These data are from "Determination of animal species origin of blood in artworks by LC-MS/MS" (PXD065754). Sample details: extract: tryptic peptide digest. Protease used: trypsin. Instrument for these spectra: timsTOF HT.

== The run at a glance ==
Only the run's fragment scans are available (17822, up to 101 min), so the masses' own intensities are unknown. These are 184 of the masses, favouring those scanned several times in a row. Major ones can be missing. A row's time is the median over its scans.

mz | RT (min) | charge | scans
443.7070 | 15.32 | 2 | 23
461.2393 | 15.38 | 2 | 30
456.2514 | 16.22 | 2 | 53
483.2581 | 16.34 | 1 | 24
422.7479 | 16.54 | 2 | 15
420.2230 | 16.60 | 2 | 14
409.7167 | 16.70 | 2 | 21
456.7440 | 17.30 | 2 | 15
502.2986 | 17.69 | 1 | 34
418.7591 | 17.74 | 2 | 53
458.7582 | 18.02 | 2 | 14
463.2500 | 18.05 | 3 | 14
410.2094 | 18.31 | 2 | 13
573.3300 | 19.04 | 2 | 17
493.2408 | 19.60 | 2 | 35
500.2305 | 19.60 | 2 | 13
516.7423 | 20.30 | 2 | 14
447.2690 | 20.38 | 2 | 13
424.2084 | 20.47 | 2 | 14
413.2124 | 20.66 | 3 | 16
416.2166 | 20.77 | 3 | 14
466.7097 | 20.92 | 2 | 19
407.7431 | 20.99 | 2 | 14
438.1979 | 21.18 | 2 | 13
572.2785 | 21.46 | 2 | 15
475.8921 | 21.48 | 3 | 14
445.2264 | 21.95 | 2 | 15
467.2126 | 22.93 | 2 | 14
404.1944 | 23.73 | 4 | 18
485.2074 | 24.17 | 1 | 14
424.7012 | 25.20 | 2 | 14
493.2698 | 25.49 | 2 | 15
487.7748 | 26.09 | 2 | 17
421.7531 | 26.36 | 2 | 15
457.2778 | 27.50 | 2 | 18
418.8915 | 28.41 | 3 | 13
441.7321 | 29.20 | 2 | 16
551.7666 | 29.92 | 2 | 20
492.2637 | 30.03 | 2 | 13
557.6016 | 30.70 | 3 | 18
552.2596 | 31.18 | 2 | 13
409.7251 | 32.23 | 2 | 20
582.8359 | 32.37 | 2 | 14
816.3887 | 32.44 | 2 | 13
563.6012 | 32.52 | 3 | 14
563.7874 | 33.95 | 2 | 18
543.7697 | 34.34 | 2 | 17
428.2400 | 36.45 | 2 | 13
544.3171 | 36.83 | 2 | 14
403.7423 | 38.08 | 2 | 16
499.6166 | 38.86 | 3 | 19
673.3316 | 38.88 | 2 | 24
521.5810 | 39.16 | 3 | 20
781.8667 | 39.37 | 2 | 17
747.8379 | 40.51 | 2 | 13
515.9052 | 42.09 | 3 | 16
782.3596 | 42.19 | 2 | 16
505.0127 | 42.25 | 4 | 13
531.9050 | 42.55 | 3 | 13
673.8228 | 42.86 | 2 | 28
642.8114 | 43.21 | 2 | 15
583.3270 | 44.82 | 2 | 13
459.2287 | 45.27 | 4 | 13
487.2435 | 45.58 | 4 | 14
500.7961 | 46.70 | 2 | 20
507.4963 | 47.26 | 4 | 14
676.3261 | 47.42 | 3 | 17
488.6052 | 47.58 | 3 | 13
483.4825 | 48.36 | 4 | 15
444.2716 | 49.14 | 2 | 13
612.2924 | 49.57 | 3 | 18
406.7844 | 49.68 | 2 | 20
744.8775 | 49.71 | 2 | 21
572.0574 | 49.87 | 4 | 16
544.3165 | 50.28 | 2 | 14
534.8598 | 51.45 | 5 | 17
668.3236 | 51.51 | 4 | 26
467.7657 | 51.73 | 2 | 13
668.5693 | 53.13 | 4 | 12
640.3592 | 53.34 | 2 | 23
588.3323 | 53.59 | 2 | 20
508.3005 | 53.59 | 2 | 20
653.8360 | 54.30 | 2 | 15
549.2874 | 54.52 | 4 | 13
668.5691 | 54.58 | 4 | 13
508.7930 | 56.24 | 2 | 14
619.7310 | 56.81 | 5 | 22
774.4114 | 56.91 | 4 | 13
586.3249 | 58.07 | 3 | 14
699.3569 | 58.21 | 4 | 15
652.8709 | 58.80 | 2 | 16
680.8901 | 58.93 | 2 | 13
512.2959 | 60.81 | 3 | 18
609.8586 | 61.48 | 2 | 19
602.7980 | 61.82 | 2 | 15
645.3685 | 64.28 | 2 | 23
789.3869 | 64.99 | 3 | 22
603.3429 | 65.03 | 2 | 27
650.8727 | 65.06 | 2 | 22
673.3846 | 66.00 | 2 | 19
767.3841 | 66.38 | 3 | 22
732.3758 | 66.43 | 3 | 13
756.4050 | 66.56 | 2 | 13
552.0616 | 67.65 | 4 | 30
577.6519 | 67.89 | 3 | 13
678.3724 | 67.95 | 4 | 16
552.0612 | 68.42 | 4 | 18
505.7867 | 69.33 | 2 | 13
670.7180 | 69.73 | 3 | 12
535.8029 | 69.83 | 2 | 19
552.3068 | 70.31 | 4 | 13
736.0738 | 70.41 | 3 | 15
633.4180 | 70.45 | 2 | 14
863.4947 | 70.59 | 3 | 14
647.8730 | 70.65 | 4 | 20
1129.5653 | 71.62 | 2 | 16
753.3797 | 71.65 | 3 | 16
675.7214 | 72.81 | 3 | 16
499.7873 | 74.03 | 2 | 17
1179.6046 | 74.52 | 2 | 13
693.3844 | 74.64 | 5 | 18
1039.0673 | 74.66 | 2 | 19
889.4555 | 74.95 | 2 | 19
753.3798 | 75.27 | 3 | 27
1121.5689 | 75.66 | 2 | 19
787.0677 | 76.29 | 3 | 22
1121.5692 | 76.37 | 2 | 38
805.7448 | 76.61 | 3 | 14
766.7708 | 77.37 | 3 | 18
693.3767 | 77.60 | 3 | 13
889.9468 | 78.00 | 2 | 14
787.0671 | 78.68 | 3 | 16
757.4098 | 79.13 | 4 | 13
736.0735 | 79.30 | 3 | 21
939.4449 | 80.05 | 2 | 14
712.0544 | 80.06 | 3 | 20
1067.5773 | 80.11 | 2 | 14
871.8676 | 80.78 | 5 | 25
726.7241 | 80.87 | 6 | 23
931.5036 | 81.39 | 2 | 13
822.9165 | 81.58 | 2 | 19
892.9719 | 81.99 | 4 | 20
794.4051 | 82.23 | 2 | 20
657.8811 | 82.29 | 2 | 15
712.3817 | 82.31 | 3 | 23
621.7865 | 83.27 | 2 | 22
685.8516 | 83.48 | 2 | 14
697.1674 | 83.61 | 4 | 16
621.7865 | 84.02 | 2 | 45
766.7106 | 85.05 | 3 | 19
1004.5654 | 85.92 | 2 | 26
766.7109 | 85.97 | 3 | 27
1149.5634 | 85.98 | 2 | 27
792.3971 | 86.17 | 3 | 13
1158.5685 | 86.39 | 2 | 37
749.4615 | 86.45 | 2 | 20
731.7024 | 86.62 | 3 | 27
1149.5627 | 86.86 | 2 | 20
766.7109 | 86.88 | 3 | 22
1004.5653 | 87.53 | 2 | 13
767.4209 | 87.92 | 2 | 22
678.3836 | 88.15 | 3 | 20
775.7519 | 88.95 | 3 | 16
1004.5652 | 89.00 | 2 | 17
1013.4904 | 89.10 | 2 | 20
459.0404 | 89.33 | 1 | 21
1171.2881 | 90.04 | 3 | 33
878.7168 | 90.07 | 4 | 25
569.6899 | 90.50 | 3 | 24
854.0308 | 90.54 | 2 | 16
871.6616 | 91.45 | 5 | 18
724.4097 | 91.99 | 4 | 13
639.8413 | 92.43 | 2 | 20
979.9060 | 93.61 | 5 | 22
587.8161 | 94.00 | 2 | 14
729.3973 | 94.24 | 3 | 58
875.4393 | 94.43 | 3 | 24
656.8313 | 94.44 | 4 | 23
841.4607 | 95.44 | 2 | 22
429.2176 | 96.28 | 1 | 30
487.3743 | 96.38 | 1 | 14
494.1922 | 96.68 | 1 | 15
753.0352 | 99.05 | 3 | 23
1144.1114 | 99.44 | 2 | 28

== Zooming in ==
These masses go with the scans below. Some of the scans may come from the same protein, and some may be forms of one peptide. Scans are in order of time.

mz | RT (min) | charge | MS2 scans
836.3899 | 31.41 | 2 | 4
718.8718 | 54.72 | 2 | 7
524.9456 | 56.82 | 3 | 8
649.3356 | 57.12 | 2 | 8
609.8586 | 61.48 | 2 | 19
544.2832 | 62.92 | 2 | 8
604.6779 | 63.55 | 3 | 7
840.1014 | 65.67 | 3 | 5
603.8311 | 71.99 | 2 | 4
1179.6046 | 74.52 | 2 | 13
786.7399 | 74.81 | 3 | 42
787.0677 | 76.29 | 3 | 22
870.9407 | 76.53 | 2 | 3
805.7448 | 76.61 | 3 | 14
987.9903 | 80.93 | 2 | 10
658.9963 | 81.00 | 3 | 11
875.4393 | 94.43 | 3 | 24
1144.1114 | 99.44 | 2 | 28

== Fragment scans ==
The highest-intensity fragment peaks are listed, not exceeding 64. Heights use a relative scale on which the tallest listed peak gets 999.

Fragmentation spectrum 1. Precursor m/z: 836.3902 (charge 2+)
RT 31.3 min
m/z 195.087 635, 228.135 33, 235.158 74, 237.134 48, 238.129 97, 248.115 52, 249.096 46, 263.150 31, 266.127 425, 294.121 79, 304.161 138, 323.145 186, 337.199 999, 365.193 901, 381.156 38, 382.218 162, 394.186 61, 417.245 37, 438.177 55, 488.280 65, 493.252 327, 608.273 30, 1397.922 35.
Ions assigned: 228.14 b3, 266.13 int. AGH, 304.16 y2, 323.15 int. GHQ, 337.20 a4, 365.19 b4, 417.25 y3, 488.28 y4, 493.25 b5, 608.27 b6
Peptide call: VAGHQDEFGNEALQ[Deamidated]R
ID confidence: 95%
Close rivals: VAGHQDEFGNEALQR[Deamidated], 5%

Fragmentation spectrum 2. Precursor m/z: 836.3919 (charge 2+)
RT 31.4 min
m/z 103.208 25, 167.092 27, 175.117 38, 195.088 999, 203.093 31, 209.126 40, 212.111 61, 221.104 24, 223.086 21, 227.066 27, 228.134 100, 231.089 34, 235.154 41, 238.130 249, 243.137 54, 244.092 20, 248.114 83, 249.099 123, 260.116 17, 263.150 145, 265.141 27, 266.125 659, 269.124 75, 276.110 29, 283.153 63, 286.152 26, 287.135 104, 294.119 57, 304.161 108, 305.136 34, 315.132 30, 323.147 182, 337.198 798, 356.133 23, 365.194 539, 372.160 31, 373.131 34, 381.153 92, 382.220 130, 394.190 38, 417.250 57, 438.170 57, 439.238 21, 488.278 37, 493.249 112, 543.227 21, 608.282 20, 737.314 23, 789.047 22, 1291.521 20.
Same precursor as scan 1 and at about the same time. Shared peaks include that scan's b3, b4, b5, b6, y2, y3 and y4.
Ions assigned: 175.12 y1, 228.13 b3, 266.13 int. AGH, 286.15 y2-H2O, 287.14 y2-NH3, 304.16 y2, 323.15 int. GHQ, 337.20 a4, 365.19 b4, 373.13 int. QDE, 381.15 int. HQD, 417.25 y3, 438.17 int. GHQD, 488.28 y4, 493.25 b5, 608.28 b6, 737.31 b7
Peptide call: VAGHQDEFGNEALQ[Deamidated]R
ID confidence: 85%
Close rivals: VAGHQDEFGNEALQR[Deamidated], 10%

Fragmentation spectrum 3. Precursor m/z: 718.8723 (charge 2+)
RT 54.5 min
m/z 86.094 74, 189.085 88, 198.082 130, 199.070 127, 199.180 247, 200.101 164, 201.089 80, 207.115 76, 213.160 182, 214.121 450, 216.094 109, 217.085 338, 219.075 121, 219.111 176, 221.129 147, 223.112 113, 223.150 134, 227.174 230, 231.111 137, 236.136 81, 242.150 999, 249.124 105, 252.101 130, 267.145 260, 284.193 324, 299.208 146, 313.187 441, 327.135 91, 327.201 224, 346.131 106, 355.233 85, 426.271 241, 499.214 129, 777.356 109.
Ions assigned: -
Peptide call: unassigned

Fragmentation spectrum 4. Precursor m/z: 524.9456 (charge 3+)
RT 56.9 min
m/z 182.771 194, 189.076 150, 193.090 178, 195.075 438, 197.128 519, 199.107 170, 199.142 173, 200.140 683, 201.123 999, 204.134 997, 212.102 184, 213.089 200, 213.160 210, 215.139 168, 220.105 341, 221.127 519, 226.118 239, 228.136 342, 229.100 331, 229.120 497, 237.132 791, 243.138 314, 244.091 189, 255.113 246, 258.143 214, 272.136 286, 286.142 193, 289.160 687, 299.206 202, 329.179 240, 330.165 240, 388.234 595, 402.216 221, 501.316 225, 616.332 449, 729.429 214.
Ions assigned: 201.12 b2, 228.14 int. AGV, 244.09 int. DAG, 272.14 y2-NH3, 289.16 y2, 330.17 b3, 388.23 y3, 501.32 y4, 616.33 y5, 729.43 y6
Peptide call: TVETDAGVALDLVNR
ID confidence: 99%

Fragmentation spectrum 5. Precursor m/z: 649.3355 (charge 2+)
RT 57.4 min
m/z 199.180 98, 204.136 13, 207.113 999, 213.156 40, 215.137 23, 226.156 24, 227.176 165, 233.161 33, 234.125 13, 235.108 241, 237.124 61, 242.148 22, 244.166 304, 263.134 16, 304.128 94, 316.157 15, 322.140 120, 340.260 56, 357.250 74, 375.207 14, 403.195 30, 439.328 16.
Ions assigned: 207.11 a2, 226.16 y2-H2O, 235.11 b2, 244.17 y2, 304.13 b3-H2O, 322.14 b3, 357.25 y3, 403.20 b4-H2O
Peptide call: SFSVEEYVLPK
ID confidence: 90%

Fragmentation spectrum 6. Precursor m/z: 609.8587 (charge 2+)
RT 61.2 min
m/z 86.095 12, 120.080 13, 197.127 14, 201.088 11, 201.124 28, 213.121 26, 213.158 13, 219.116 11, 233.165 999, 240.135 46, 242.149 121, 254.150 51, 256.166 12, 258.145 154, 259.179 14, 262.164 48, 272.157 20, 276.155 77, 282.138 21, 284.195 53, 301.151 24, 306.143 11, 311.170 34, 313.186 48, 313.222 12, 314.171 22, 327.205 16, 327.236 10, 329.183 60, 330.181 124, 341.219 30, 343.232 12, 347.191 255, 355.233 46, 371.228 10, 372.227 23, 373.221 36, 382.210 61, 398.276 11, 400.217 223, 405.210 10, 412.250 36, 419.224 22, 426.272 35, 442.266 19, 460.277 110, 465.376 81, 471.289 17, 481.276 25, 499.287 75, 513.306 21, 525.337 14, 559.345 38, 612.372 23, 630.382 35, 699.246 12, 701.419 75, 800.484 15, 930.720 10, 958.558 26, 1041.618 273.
Ions assigned: 86.10 L/I immonium, 120.08 F immonium, 201.09 int. AE, 201.12 int. LS, 213.16 int. VL, 233.17 a2, 242.15 int. AVA, 258.15 y2-H2O, 276.16 y2, 284.20 int. AVL, 313.19 int. AVAA, 314.17 int. LAE, 329.18 y3-H2O, 330.18 b3-H2O, 341.22 int. VAAV, 347.19 y3, 355.23 int. AAVL, 371.23 int. LSAV, 419.22 b4, 442.27 y4-H2O, 460.28 y4, 559.35 y5, 612.37 y6-H2O, 630.38 y6, 701.42 y7, 800.48 y8, 958.56 y10
Peptide call: FLSAVAAVLAEK
ID confidence: 99%

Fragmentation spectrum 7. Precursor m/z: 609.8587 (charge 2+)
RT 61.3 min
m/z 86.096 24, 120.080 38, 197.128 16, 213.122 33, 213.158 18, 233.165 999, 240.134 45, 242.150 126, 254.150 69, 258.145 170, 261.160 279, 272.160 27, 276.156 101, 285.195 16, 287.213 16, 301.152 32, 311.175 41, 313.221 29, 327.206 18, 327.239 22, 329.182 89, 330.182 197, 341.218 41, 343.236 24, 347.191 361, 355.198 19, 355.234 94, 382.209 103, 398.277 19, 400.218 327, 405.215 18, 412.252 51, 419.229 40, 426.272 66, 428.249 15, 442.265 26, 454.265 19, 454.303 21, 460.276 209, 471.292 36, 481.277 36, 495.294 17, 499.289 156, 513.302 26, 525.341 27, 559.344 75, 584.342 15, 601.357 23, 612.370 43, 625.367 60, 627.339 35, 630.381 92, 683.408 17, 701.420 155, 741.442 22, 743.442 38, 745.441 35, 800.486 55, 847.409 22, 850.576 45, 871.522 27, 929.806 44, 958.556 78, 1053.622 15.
The same precursor as scan 6 and at about the same time. Recurring here: scan 6's y2, y3, y4, y5, y6, y7, y8 and y10.
Ions assigned: 86.10 L/I immonium, 120.08 F immonium, 213.16 int. VL, 233.17 a2, 242.15 int. AVA, 254.15 int. LSA-H2O, 258.15 y2-H2O, 261.16 b2, 272.16 int. LSA, 276.16 y2, 329.18 y3-H2O, 330.18 b3-H2O, 341.22 int. VAAV, 347.19 y3, 355.23 int. AAVL, 419.23 b4, 442.27 y4-H2O, 460.28 y4, 559.34 y5, 612.37 y6-H2O, 630.38 y6, 683.41 y7-H2O, 701.42 y7, 800.49 y8, 871.52 y9, 958.56 y10, 1053.62 y11-H2O
Peptide call: FLSAVAAVLAEK
ID confidence: 99%

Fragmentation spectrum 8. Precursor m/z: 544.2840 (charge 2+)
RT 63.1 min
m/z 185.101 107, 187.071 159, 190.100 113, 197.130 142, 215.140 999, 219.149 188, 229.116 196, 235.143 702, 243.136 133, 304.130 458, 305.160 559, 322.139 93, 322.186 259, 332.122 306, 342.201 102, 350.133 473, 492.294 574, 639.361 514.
Ions assigned: 187.07 b2, 305.16 y2-NH3, 322.14 a3, 322.19 y2, 332.12 b3-H2O, 350.13 b3, 492.29 y4, 639.36 y5
Peptide call: EGYVFGLFR
ID confidence: 99%

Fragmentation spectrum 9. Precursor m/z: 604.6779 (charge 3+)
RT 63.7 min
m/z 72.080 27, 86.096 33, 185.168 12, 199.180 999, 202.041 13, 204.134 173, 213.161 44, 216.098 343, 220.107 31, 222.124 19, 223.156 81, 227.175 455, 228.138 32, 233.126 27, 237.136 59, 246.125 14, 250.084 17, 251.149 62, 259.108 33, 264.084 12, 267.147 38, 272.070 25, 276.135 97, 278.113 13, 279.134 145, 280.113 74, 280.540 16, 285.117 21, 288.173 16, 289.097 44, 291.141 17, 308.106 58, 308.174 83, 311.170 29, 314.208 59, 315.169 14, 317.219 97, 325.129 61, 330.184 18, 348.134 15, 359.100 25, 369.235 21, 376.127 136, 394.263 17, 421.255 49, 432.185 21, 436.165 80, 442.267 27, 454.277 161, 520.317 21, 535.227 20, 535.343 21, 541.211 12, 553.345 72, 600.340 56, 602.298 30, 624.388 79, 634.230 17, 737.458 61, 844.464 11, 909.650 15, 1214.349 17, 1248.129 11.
Ions assigned: 72.08 V immonium, 86.10 L/I immonium, 199.18 a2, 204.13 y2, 213.16 int. VL, 216.10 int. SQ, 223.16 int. HL-CO, 227.18 b2, 237.14 int. VH, 251.15 int. HL, 276.14 int. FQ, 280.11 int. C[Carbamidomethyl]F-CO, 289.10 int. QC[Carbamidomethyl], 308.11 int. C[Carbamidomethyl]F, 308.17 int. AVH, 314.21 b3, 317.22 y3, 369.24 y7++, 376.13 int. SQC[Carbamidomethyl], 421.26 int. LAVH, 436.17 int. QC[Carbamidomethyl]F, 442.27 b4, 454.28 y4, 553.35 y5, 602.30 b5, 624.39 y6, 737.46 y7
Peptide call: LLSQC[Carbamidomethyl]FQVVLAVHLGK
ID confidence: 99%

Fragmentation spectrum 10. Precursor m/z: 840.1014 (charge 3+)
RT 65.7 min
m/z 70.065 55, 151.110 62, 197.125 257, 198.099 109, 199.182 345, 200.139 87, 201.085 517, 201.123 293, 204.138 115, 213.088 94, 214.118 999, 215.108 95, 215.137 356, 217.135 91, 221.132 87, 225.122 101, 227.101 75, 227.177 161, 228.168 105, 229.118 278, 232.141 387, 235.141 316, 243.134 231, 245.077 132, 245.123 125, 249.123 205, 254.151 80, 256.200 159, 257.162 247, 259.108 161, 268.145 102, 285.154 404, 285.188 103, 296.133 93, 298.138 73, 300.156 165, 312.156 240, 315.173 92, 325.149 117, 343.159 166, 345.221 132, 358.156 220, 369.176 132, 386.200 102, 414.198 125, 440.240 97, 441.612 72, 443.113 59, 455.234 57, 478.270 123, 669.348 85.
Ions assigned: 70.07 P immonium, 214.12 b3, 232.14 y2, 257.16 a4, 285.15 b4, 300.16 int. VAE, 312.16 int. DPV, 345.22 y3, 386.20 a5, 414.20 b5, 455.23 y8++
Peptide call: GGVAEVEIEDPVISLTGPHC[Carbamidomethyl]IIGR
ID confidence: 55%
Close rivals: none of these, 45%

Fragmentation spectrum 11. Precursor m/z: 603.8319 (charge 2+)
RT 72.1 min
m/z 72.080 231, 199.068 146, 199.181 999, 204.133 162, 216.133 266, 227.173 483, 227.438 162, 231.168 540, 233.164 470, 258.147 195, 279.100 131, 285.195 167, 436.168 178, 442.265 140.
Ions assigned: 72.08 V immonium, 199.18 a2, 227.17 b2, 231.17 y2, 436.17 int. QC[Carbamidomethyl]F, 442.27 b4
Peptide call: LLSQC[Carbamidomethyl]FQVVL
ID confidence: 70%
Close rivals: none of these, 30%

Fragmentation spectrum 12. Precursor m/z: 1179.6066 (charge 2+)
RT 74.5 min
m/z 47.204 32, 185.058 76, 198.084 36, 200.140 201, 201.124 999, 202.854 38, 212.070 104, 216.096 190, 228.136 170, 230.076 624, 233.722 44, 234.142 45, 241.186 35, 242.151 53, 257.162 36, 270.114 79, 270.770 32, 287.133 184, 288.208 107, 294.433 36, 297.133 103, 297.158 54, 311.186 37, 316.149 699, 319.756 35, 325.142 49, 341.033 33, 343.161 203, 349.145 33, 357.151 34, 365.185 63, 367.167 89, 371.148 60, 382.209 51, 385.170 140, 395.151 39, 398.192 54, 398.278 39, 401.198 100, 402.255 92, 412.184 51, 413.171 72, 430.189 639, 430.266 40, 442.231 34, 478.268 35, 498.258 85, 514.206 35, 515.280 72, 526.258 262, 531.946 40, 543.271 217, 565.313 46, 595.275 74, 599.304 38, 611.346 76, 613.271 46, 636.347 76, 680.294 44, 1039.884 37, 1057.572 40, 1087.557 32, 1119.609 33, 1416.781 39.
Ions assigned: 200.14 int. NI-CO, 201.12 b2, 216.10 int. SQ, 228.14 int. NI, 230.08 int. DN, 287.13 int. SQA, 288.21 y2, 316.15 b3, 343.16 int. LDN, 412.18 b4-H2O, 413.17 b4-NH3, 430.19 b4, 515.28 a5, 526.26 b5-NH3, 543.27 b5, 565.31 y4, 613.27 b6-NH3, 636.35 y5, 1087.56 y9
Peptide call: SLDNISQALSELSNLHAYNLR
ID confidence: 90%

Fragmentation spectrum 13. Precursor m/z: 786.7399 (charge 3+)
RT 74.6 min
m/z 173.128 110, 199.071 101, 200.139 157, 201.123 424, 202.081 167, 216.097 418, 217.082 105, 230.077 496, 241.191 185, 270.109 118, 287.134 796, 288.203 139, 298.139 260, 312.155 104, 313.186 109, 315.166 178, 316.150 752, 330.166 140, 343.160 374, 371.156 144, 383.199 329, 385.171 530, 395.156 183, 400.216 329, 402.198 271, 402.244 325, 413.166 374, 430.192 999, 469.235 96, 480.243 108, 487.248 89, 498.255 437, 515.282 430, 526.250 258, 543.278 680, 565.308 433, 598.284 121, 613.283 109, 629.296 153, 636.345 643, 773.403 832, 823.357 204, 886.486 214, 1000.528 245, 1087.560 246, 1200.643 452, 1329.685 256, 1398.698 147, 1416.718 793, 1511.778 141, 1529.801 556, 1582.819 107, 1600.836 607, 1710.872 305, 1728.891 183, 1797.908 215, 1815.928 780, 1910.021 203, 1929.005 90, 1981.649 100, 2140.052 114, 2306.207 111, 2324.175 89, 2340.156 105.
Same neutral mass as scan 12, at another charge and at about the same time. The peaks in common include that scan's b2, b3, b4, b5, y2, y4, y5 and y9.
Ions assigned: 173.13 a2, 199.07 int. SE-H2O, 201.12 b2, 202.08 int. SN, 216.10 int. SQ, 217.08 int. SE, 230.08 int. DN, 287.13 int. SQA, 288.20 y2, 298.14 b3-H2O, 312.16 int. LSE-H2O, 313.19 int. QAL, 315.17 int. NIS, 316.15 b3, 330.17 int. LSE, 343.16 int. LDN, 400.22 int. ISQA, 402.20 a4, 402.24 y3, 413.17 b4-NH3, 430.19 b4, 515.28 a5, 526.25 b5-NH3, 543.28 b5, 565.31 y4, 613.28 b6-NH3, 636.35 y5, 773.40 y6, 886.49 y7, 1000.53 y8, 1087.56 y9, 1200.64 y10, 1329.69 y11, 1398.70 y12-H2O, 1416.72 y12, 1511.78 y13-H2O, 1529.80 y13, 1582.82 y14-H2O, 1600.84 y14, 1710.87 y15-H2O, 1728.89 y15, 1797.91 y16-H2O, 1815.93 y16, 1929.01 y17, 2140.05 y19-H2O
Peptide call: SLDNISQALSELSNLHAYNLR
ID confidence: 99%

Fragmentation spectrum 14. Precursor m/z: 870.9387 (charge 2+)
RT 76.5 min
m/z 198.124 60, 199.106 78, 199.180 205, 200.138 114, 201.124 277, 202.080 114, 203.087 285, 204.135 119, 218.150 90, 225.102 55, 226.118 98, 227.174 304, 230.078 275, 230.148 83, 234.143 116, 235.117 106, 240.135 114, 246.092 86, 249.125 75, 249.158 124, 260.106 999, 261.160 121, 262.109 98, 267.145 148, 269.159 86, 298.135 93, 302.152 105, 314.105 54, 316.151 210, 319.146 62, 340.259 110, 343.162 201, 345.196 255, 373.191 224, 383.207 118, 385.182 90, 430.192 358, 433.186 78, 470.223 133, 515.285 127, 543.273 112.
Compared with scan 13, this peptide measures about 617.34 Da lighter. The peaks in common include that scan's b2, b3, b4 and b5. Shifted by that mass: that scan's y7 to 269.16 (y2 here).
Ions assigned: 201.12 b2, 269.16 y2, 298.14 b3-H2O, 316.15 b3, 383.21 y3, 430.19 b4, 515.29 a5, 543.27 b5
Peptide call: SLDNISQALSELSNLH
ID confidence: 55%
Close rivals: none of these, 45%

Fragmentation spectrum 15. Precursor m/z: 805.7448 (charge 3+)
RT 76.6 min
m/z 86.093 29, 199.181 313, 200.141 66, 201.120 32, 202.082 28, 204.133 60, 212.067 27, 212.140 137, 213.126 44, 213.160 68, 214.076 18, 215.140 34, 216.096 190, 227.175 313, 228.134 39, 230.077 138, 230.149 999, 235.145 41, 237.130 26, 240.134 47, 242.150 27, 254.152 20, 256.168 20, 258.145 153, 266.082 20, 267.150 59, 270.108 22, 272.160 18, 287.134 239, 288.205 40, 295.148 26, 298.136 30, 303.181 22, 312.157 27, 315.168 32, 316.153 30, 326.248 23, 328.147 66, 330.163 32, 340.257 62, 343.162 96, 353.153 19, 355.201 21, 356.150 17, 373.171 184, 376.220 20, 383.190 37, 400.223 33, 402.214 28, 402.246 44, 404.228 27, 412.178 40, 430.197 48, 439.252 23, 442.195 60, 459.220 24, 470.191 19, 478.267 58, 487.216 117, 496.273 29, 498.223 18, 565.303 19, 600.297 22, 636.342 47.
Ions assigned: 86.09 L/I immonium, 230.15 a2, 240.13 b2-H2O, 258.15 b2, 272.16 int. ALS, 287.13 int. SQA, 288.21 y2, 312.16 int. LSE-H2O, 315.17 int. NIS, 330.16 int. LSE, 343.16 int. LDN, 373.17 b3, 402.25 y3, 459.22 a4, 470.19 b4-NH3, 487.22 b4, 565.30 y4, 600.30 b5, 636.34 y5
Peptide call: [Carbamidomethyl]-SLDNISQALSELSNLHAYNLR
ID confidence: 40%
Close rivals: none of these, 60%

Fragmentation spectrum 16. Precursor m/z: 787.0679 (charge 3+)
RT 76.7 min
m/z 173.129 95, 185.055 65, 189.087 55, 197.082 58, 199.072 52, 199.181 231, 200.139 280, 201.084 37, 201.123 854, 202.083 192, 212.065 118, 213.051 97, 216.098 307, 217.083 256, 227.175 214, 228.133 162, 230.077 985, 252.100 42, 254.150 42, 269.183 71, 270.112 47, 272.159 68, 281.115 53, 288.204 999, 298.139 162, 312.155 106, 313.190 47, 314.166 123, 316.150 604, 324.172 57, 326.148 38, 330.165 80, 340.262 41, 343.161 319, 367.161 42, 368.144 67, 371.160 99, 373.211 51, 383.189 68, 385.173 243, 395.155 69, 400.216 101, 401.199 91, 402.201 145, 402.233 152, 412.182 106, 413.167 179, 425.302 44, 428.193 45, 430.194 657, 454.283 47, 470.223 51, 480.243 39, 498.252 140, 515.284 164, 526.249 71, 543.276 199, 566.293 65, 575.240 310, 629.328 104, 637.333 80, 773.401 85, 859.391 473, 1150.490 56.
Ions assigned: 173.13 a2, 201.12 b2, 254.15 int. ALS-H2O, 272.16 int. ALS, 288.20 y2, 298.14 b3-H2O, 312.16 int. LSE-H2O, 313.19 int. QAL, 316.15 b3, 330.17 int. LSE, 343.16 int. LDN, 402.20 a4, 412.18 b4-H2O, 413.17 b4-NH3, 430.19 b4, 515.28 a5, 526.25 b5-NH3, 543.28 b5, 566.29 y4, 637.33 y5
Peptide call: SLDNISQALSELSNLHAYN[Deamidated]LR
ID confidence: 40%
Close rivals: none of these, 60%

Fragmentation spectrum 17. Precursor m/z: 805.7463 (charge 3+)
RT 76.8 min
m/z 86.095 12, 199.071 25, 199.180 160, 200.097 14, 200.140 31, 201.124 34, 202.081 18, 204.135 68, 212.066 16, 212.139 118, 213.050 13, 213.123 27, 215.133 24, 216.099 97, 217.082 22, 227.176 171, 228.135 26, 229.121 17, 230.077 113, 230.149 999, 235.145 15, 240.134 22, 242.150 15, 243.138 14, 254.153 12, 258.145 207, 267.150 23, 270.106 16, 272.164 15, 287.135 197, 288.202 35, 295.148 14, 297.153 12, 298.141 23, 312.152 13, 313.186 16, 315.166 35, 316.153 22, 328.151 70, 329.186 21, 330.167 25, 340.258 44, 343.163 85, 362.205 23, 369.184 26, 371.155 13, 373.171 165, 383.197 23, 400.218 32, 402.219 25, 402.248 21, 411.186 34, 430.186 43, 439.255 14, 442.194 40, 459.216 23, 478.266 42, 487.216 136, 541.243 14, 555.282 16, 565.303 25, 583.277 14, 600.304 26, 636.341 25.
Ions assigned: 86.10 L/I immonium, 199.07 int. SE-H2O, 200.14 int. NI-CO, 201.12 int. IS, 202.08 int. SN, 216.10 int. SQ, 217.08 int. SE, 228.14 int. NI, 230.08 int. DN, 230.15 a2, 240.13 b2-H2O, 258.15 b2, 287.14 int. SQA, 288.20 y2, 297.15 int. NIS-H2O, 312.15 int. LSE-H2O, 313.19 int. QAL, 315.17 int. NIS, 330.17 int. LSE, 343.16 int. LDN, 373.17 b3, 400.22 int. ISQA, 402.25 y3, 487.22 b4, 565.30 y4, 583.28 b5-NH3, 600.30 b5, 636.34 y5
Peptide call: [Carbamidomethyl]-SLDNISQALSELSNLHAYNLR
ID confidence: 35%
Close rivals: none of these, 65%

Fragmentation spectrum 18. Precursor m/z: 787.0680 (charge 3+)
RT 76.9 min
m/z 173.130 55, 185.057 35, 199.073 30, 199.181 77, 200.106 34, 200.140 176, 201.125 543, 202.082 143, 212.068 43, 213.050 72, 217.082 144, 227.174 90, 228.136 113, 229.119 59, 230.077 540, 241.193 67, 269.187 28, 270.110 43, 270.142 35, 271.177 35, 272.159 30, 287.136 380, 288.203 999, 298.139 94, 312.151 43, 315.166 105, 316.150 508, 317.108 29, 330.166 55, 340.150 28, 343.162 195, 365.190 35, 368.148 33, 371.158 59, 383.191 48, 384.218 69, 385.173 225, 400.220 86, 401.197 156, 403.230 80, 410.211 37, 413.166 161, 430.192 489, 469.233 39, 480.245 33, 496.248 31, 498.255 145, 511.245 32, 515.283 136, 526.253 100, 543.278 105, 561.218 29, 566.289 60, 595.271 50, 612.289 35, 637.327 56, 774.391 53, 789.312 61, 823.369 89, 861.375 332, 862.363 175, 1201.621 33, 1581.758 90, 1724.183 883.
Relative to scan 12, the neutral mass is about 0.98 Da heavier. Shared peaks include scan 12's b2, b3, b4, b5 and y2. Shifted by that mass: that scan's y4 to 566.29, y5 to 637.33.
Ions assigned: 173.13 a2, 201.13 b2, 271.18 y2-NH3, 272.16 int. ALS, 287.14 int. SQA, 288.20 y2, 298.14 b3-H2O, 315.17 int. NIS, 316.15 b3, 330.17 int. LSE, 343.16 int. LDN, 365.19 int. NLH, 400.22 int. ISQA, 403.23 y3, 413.17 b4-NH3, 430.19 b4, 515.28 a5, 526.25 b5-NH3, 543.28 b5, 566.29 y4, 612.29 b6-H2O, 637.33 y5, 774.39 y6, 1201.62 y10
Peptide call: SLDNISQALSELSNLHAYN[Deamidated]LR
ID confidence: 99%

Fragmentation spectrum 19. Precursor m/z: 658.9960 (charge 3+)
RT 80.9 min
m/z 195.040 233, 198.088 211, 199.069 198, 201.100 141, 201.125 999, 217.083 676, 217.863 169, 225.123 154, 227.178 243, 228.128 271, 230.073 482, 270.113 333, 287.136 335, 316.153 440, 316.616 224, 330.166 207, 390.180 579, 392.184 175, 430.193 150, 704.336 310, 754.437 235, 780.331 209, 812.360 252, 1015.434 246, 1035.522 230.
Relative to scan 13, the neutral mass is about 383.23 Da lighter. Recurring here: scan 13's b2, b3 and b4. Moved by the same mass: that scan's y6 to 390.18 (y3 here), y9 to 704.34 (y6 here).
Ions assigned: 201.13 b2, 287.14 int. SQA, 316.15 b3, 330.17 int. LSE, 390.18 y3, 430.19 b4, 704.34 y6
Peptide call: SLDNISQALSELSNLHAY
ID confidence: 60%
Close rivals: none of these, 40%

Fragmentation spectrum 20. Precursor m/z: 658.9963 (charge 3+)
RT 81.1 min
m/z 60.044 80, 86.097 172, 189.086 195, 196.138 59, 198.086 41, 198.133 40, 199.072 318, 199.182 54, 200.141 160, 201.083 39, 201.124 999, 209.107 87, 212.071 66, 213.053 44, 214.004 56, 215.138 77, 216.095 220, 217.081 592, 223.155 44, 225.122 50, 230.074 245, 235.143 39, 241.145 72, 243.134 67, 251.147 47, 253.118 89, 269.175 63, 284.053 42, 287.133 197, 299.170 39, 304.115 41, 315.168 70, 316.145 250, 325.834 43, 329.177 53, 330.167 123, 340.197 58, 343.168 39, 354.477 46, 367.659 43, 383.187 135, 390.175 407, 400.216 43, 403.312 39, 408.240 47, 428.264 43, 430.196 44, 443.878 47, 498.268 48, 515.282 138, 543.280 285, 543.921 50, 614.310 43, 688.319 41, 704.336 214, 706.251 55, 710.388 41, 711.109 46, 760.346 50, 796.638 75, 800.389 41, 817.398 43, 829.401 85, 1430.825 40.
Compared with scan 13, the neutral mass is about 383.23 Da lighter. The peaks in common include that scan's b2, b3, b4 and b5. Moved by the same mass: that scan's y5 to 253.12 (y2 here), y6 to 390.18 (y3 here), y9 to 704.34 (y6 here).
Ions assigned: 60.04 a1, 86.10 L/I immonium, 201.12 b2, 253.12 y2, 287.13 int. SQA, 315.17 int. NIS, 316.15 b3, 330.17 int. LSE, 390.18 y3, 400.22 y7-H2O++, 430.20 b4, 515.28 a5, 543.28 b5, 704.34 y6, 800.39 y7-NH3, 829.40 b8
Peptide call: SLDNISQALSELSNLHAY
ID confidence: 90%

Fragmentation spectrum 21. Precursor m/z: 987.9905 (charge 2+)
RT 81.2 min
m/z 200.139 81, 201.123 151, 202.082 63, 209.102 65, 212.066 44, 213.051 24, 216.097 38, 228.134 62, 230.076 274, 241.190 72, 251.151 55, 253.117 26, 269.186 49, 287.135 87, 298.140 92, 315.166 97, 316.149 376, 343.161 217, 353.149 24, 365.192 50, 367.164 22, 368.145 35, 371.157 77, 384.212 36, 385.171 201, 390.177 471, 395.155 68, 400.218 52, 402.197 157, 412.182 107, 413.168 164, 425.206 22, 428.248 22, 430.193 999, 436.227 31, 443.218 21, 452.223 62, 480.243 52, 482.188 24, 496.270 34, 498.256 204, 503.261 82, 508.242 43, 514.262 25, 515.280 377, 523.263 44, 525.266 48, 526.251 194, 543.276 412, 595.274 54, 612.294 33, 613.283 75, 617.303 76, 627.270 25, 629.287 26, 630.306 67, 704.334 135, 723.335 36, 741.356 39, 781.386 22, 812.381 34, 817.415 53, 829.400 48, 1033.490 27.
Same neutral mass as scan 20, in a different charge state and at about the same time. The peaks in common include scan 20's b2, b3, b4, b5, b8, y2, y3 and y6.
Ions assigned: 200.14 int. NI-CO, 201.12 b2, 202.08 int. SN, 209.10 int. HA, 216.10 int. SQ, 228.13 int. NI, 230.08 int. DN, 251.15 int. LH, 253.12 y2, 287.14 int. SQA, 298.14 b3-H2O, 315.17 int. NIS, 316.15 b3, 343.16 int. LDN, 365.19 int. NLH, 390.18 y3, 400.22 int. ISQA, 402.20 a4, 412.18 b4-H2O, 413.17 b4-NH3, 428.25 int. LSNL, 430.19 b4, 436.23 int. NLHA, 452.22 int. SNLH, 503.26 y4, 508.24 y9-H2O++, 515.28 a5, 525.27 b5-H2O, 526.25 b5-NH3, 543.28 b5, 612.29 b6-H2O, 613.28 b6-NH3, 617.30 y5, 630.31 b6, 704.33 y6, 812.38 b8-NH3, 817.42 y7, 829.40 b8, 1033.49 y9
Peptide call: SLDNISQALSELSNLHAY
ID confidence: 99%

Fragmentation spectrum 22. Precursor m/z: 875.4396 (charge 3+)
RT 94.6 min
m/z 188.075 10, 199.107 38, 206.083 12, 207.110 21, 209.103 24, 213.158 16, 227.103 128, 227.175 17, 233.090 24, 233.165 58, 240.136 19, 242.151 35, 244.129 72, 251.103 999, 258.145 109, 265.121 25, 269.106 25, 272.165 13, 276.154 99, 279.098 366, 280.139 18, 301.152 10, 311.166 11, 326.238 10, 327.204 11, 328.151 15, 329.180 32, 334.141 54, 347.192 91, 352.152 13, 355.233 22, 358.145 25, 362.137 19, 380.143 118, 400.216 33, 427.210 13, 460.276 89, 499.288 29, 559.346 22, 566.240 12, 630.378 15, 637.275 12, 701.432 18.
Compared with scan 6, this peptide measures about 1405.59 Da heavier. Shared peaks include that scan's y2, y3, y4, y5 and y6.
Ions assigned: 199.11 int. TP, 209.10 int. HA, 213.16 int. VL, 227.10 int. PE, 242.15 int. AVA, 244.13 int. DK, 251.10 a2, 258.15 y2-H2O, 269.11 int. MH, 276.15 y2, 279.10 b2, 280.14 int. HAA, 328.15 int. TPE, 329.18 y3-H2O, 334.14 int. AFD, 347.19 y3, 352.15 a3, 355.23 int. AAVL, 358.15 int. PEM, 362.14 b3-H2O, 380.14 b3, 427.21 int. HAAF, 460.28 y4, 559.35 y5, 566.24 int. PEMHA, 630.38 y6, 637.28 int. PEMHAA
Peptide call: DYTPEMHAAFDKFLSAVAAVLAEK
ID confidence: 90%

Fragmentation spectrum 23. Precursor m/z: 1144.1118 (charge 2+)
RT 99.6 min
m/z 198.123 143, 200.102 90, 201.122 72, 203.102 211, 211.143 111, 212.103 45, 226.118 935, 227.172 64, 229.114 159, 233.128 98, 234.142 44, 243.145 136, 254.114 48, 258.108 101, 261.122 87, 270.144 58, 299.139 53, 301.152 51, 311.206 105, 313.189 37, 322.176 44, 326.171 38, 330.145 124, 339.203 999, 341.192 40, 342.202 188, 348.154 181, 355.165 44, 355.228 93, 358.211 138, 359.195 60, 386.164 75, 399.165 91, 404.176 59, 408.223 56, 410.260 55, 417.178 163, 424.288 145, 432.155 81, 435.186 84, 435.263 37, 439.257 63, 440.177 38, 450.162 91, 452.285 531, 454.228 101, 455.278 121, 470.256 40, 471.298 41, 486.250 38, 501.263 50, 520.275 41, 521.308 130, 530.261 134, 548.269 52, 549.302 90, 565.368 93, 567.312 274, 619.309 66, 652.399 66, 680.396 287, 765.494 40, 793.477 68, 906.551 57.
Ions assigned: 201.12 a2, 203.10 y2, 342.20 b3, 439.26 b4, 549.30 b5-H2O, 567.31 b5, 652.40 a6, 680.40 b6, 793.48 b7
Peptide call: LDLPQLLPLFPYSSIAQTSSP
ID confidence: 90%

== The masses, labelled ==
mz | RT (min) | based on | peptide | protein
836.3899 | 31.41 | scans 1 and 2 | VAGHQDEFGNEALQ[Deamidated]R (site uncertain) | HBA1 (or a close relative)
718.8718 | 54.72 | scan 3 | unassigned | -
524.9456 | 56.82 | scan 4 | TVETDAGVALDLVNR | Histidine-rich glycoprotein (A0A8B9D1P6)
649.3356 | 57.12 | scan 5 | SFSVEEYVLPK | A2ML1 protein (A0A8B9E791)
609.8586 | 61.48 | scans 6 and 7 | FLSAVAAVLAEK | HBA1 (or a close relative)
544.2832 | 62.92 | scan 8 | EGYVFGLFR | Histidine-rich glycoprotein (A0A8B9D1P6)
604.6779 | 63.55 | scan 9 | LLSQC[Carbamidomethyl]FQVVLAVHLGK | HBA1 (or a close relative)
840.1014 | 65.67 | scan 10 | GGVAEVEIEDPVISLTGPHC[Carbamidomethyl]IIGR (uncertain) | SOD1, if the peptide is right
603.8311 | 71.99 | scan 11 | LLSQC[Carbamidomethyl]FQVVL (uncertain) | HBA1 (or a close relative), if the peptide is right
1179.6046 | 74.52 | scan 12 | SLDNISQALSELSNLHAYNLR | HBA1 (or a close relative)
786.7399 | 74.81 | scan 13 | SLDNISQALSELSNLHAYNLR | HBA1 (or a close relative)
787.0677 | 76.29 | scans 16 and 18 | SLDNISQALSELSNLHAYN[Deamidated]LR | HBA1 (or a close relative)
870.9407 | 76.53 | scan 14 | SLDNISQALSELSNLH (uncertain) | HBA1 (or a close relative), if the peptide is right
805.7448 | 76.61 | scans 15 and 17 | [Carbamidomethyl]-SLDNISQALSELSNLHAYNLR (only a guess) | HBA1 (or a close relative), if the peptide is right
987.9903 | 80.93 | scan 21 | SLDNISQALSELSNLHAY | HBA1 (or a close relative)
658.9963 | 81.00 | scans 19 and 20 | SLDNISQALSELSNLHAY | HBA1 (or a close relative)
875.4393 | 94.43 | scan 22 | DYTPEMHAAFDKFLSAVAAVLAEK | HBA1 (or a close relative)
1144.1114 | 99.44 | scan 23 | LDLPQLLPLFPYSSIAQTSSP | Histidine-rich glycoprotein (A0A8B9D1P6)

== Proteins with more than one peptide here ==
- Scans 1, 2, 6, 7, 9, 12, 13, 18, 20, 21 and 22: 6 peptides of Hemoglobin alpha D subunit (HBA1, A0A1V0ENH0). These scans cover residues 17-31, 72-92 and 100-139 of its 141 residues. Scans 11, 14, 15, 16, 17 and 19 may belong here too.
- Scans 4, 8 and 23: 3 peptides of Histidine-rich glycoprotein (A0A8B9D1P6). These scans cover residues 31-45, 49-57 and 602-622 of its 622 residues.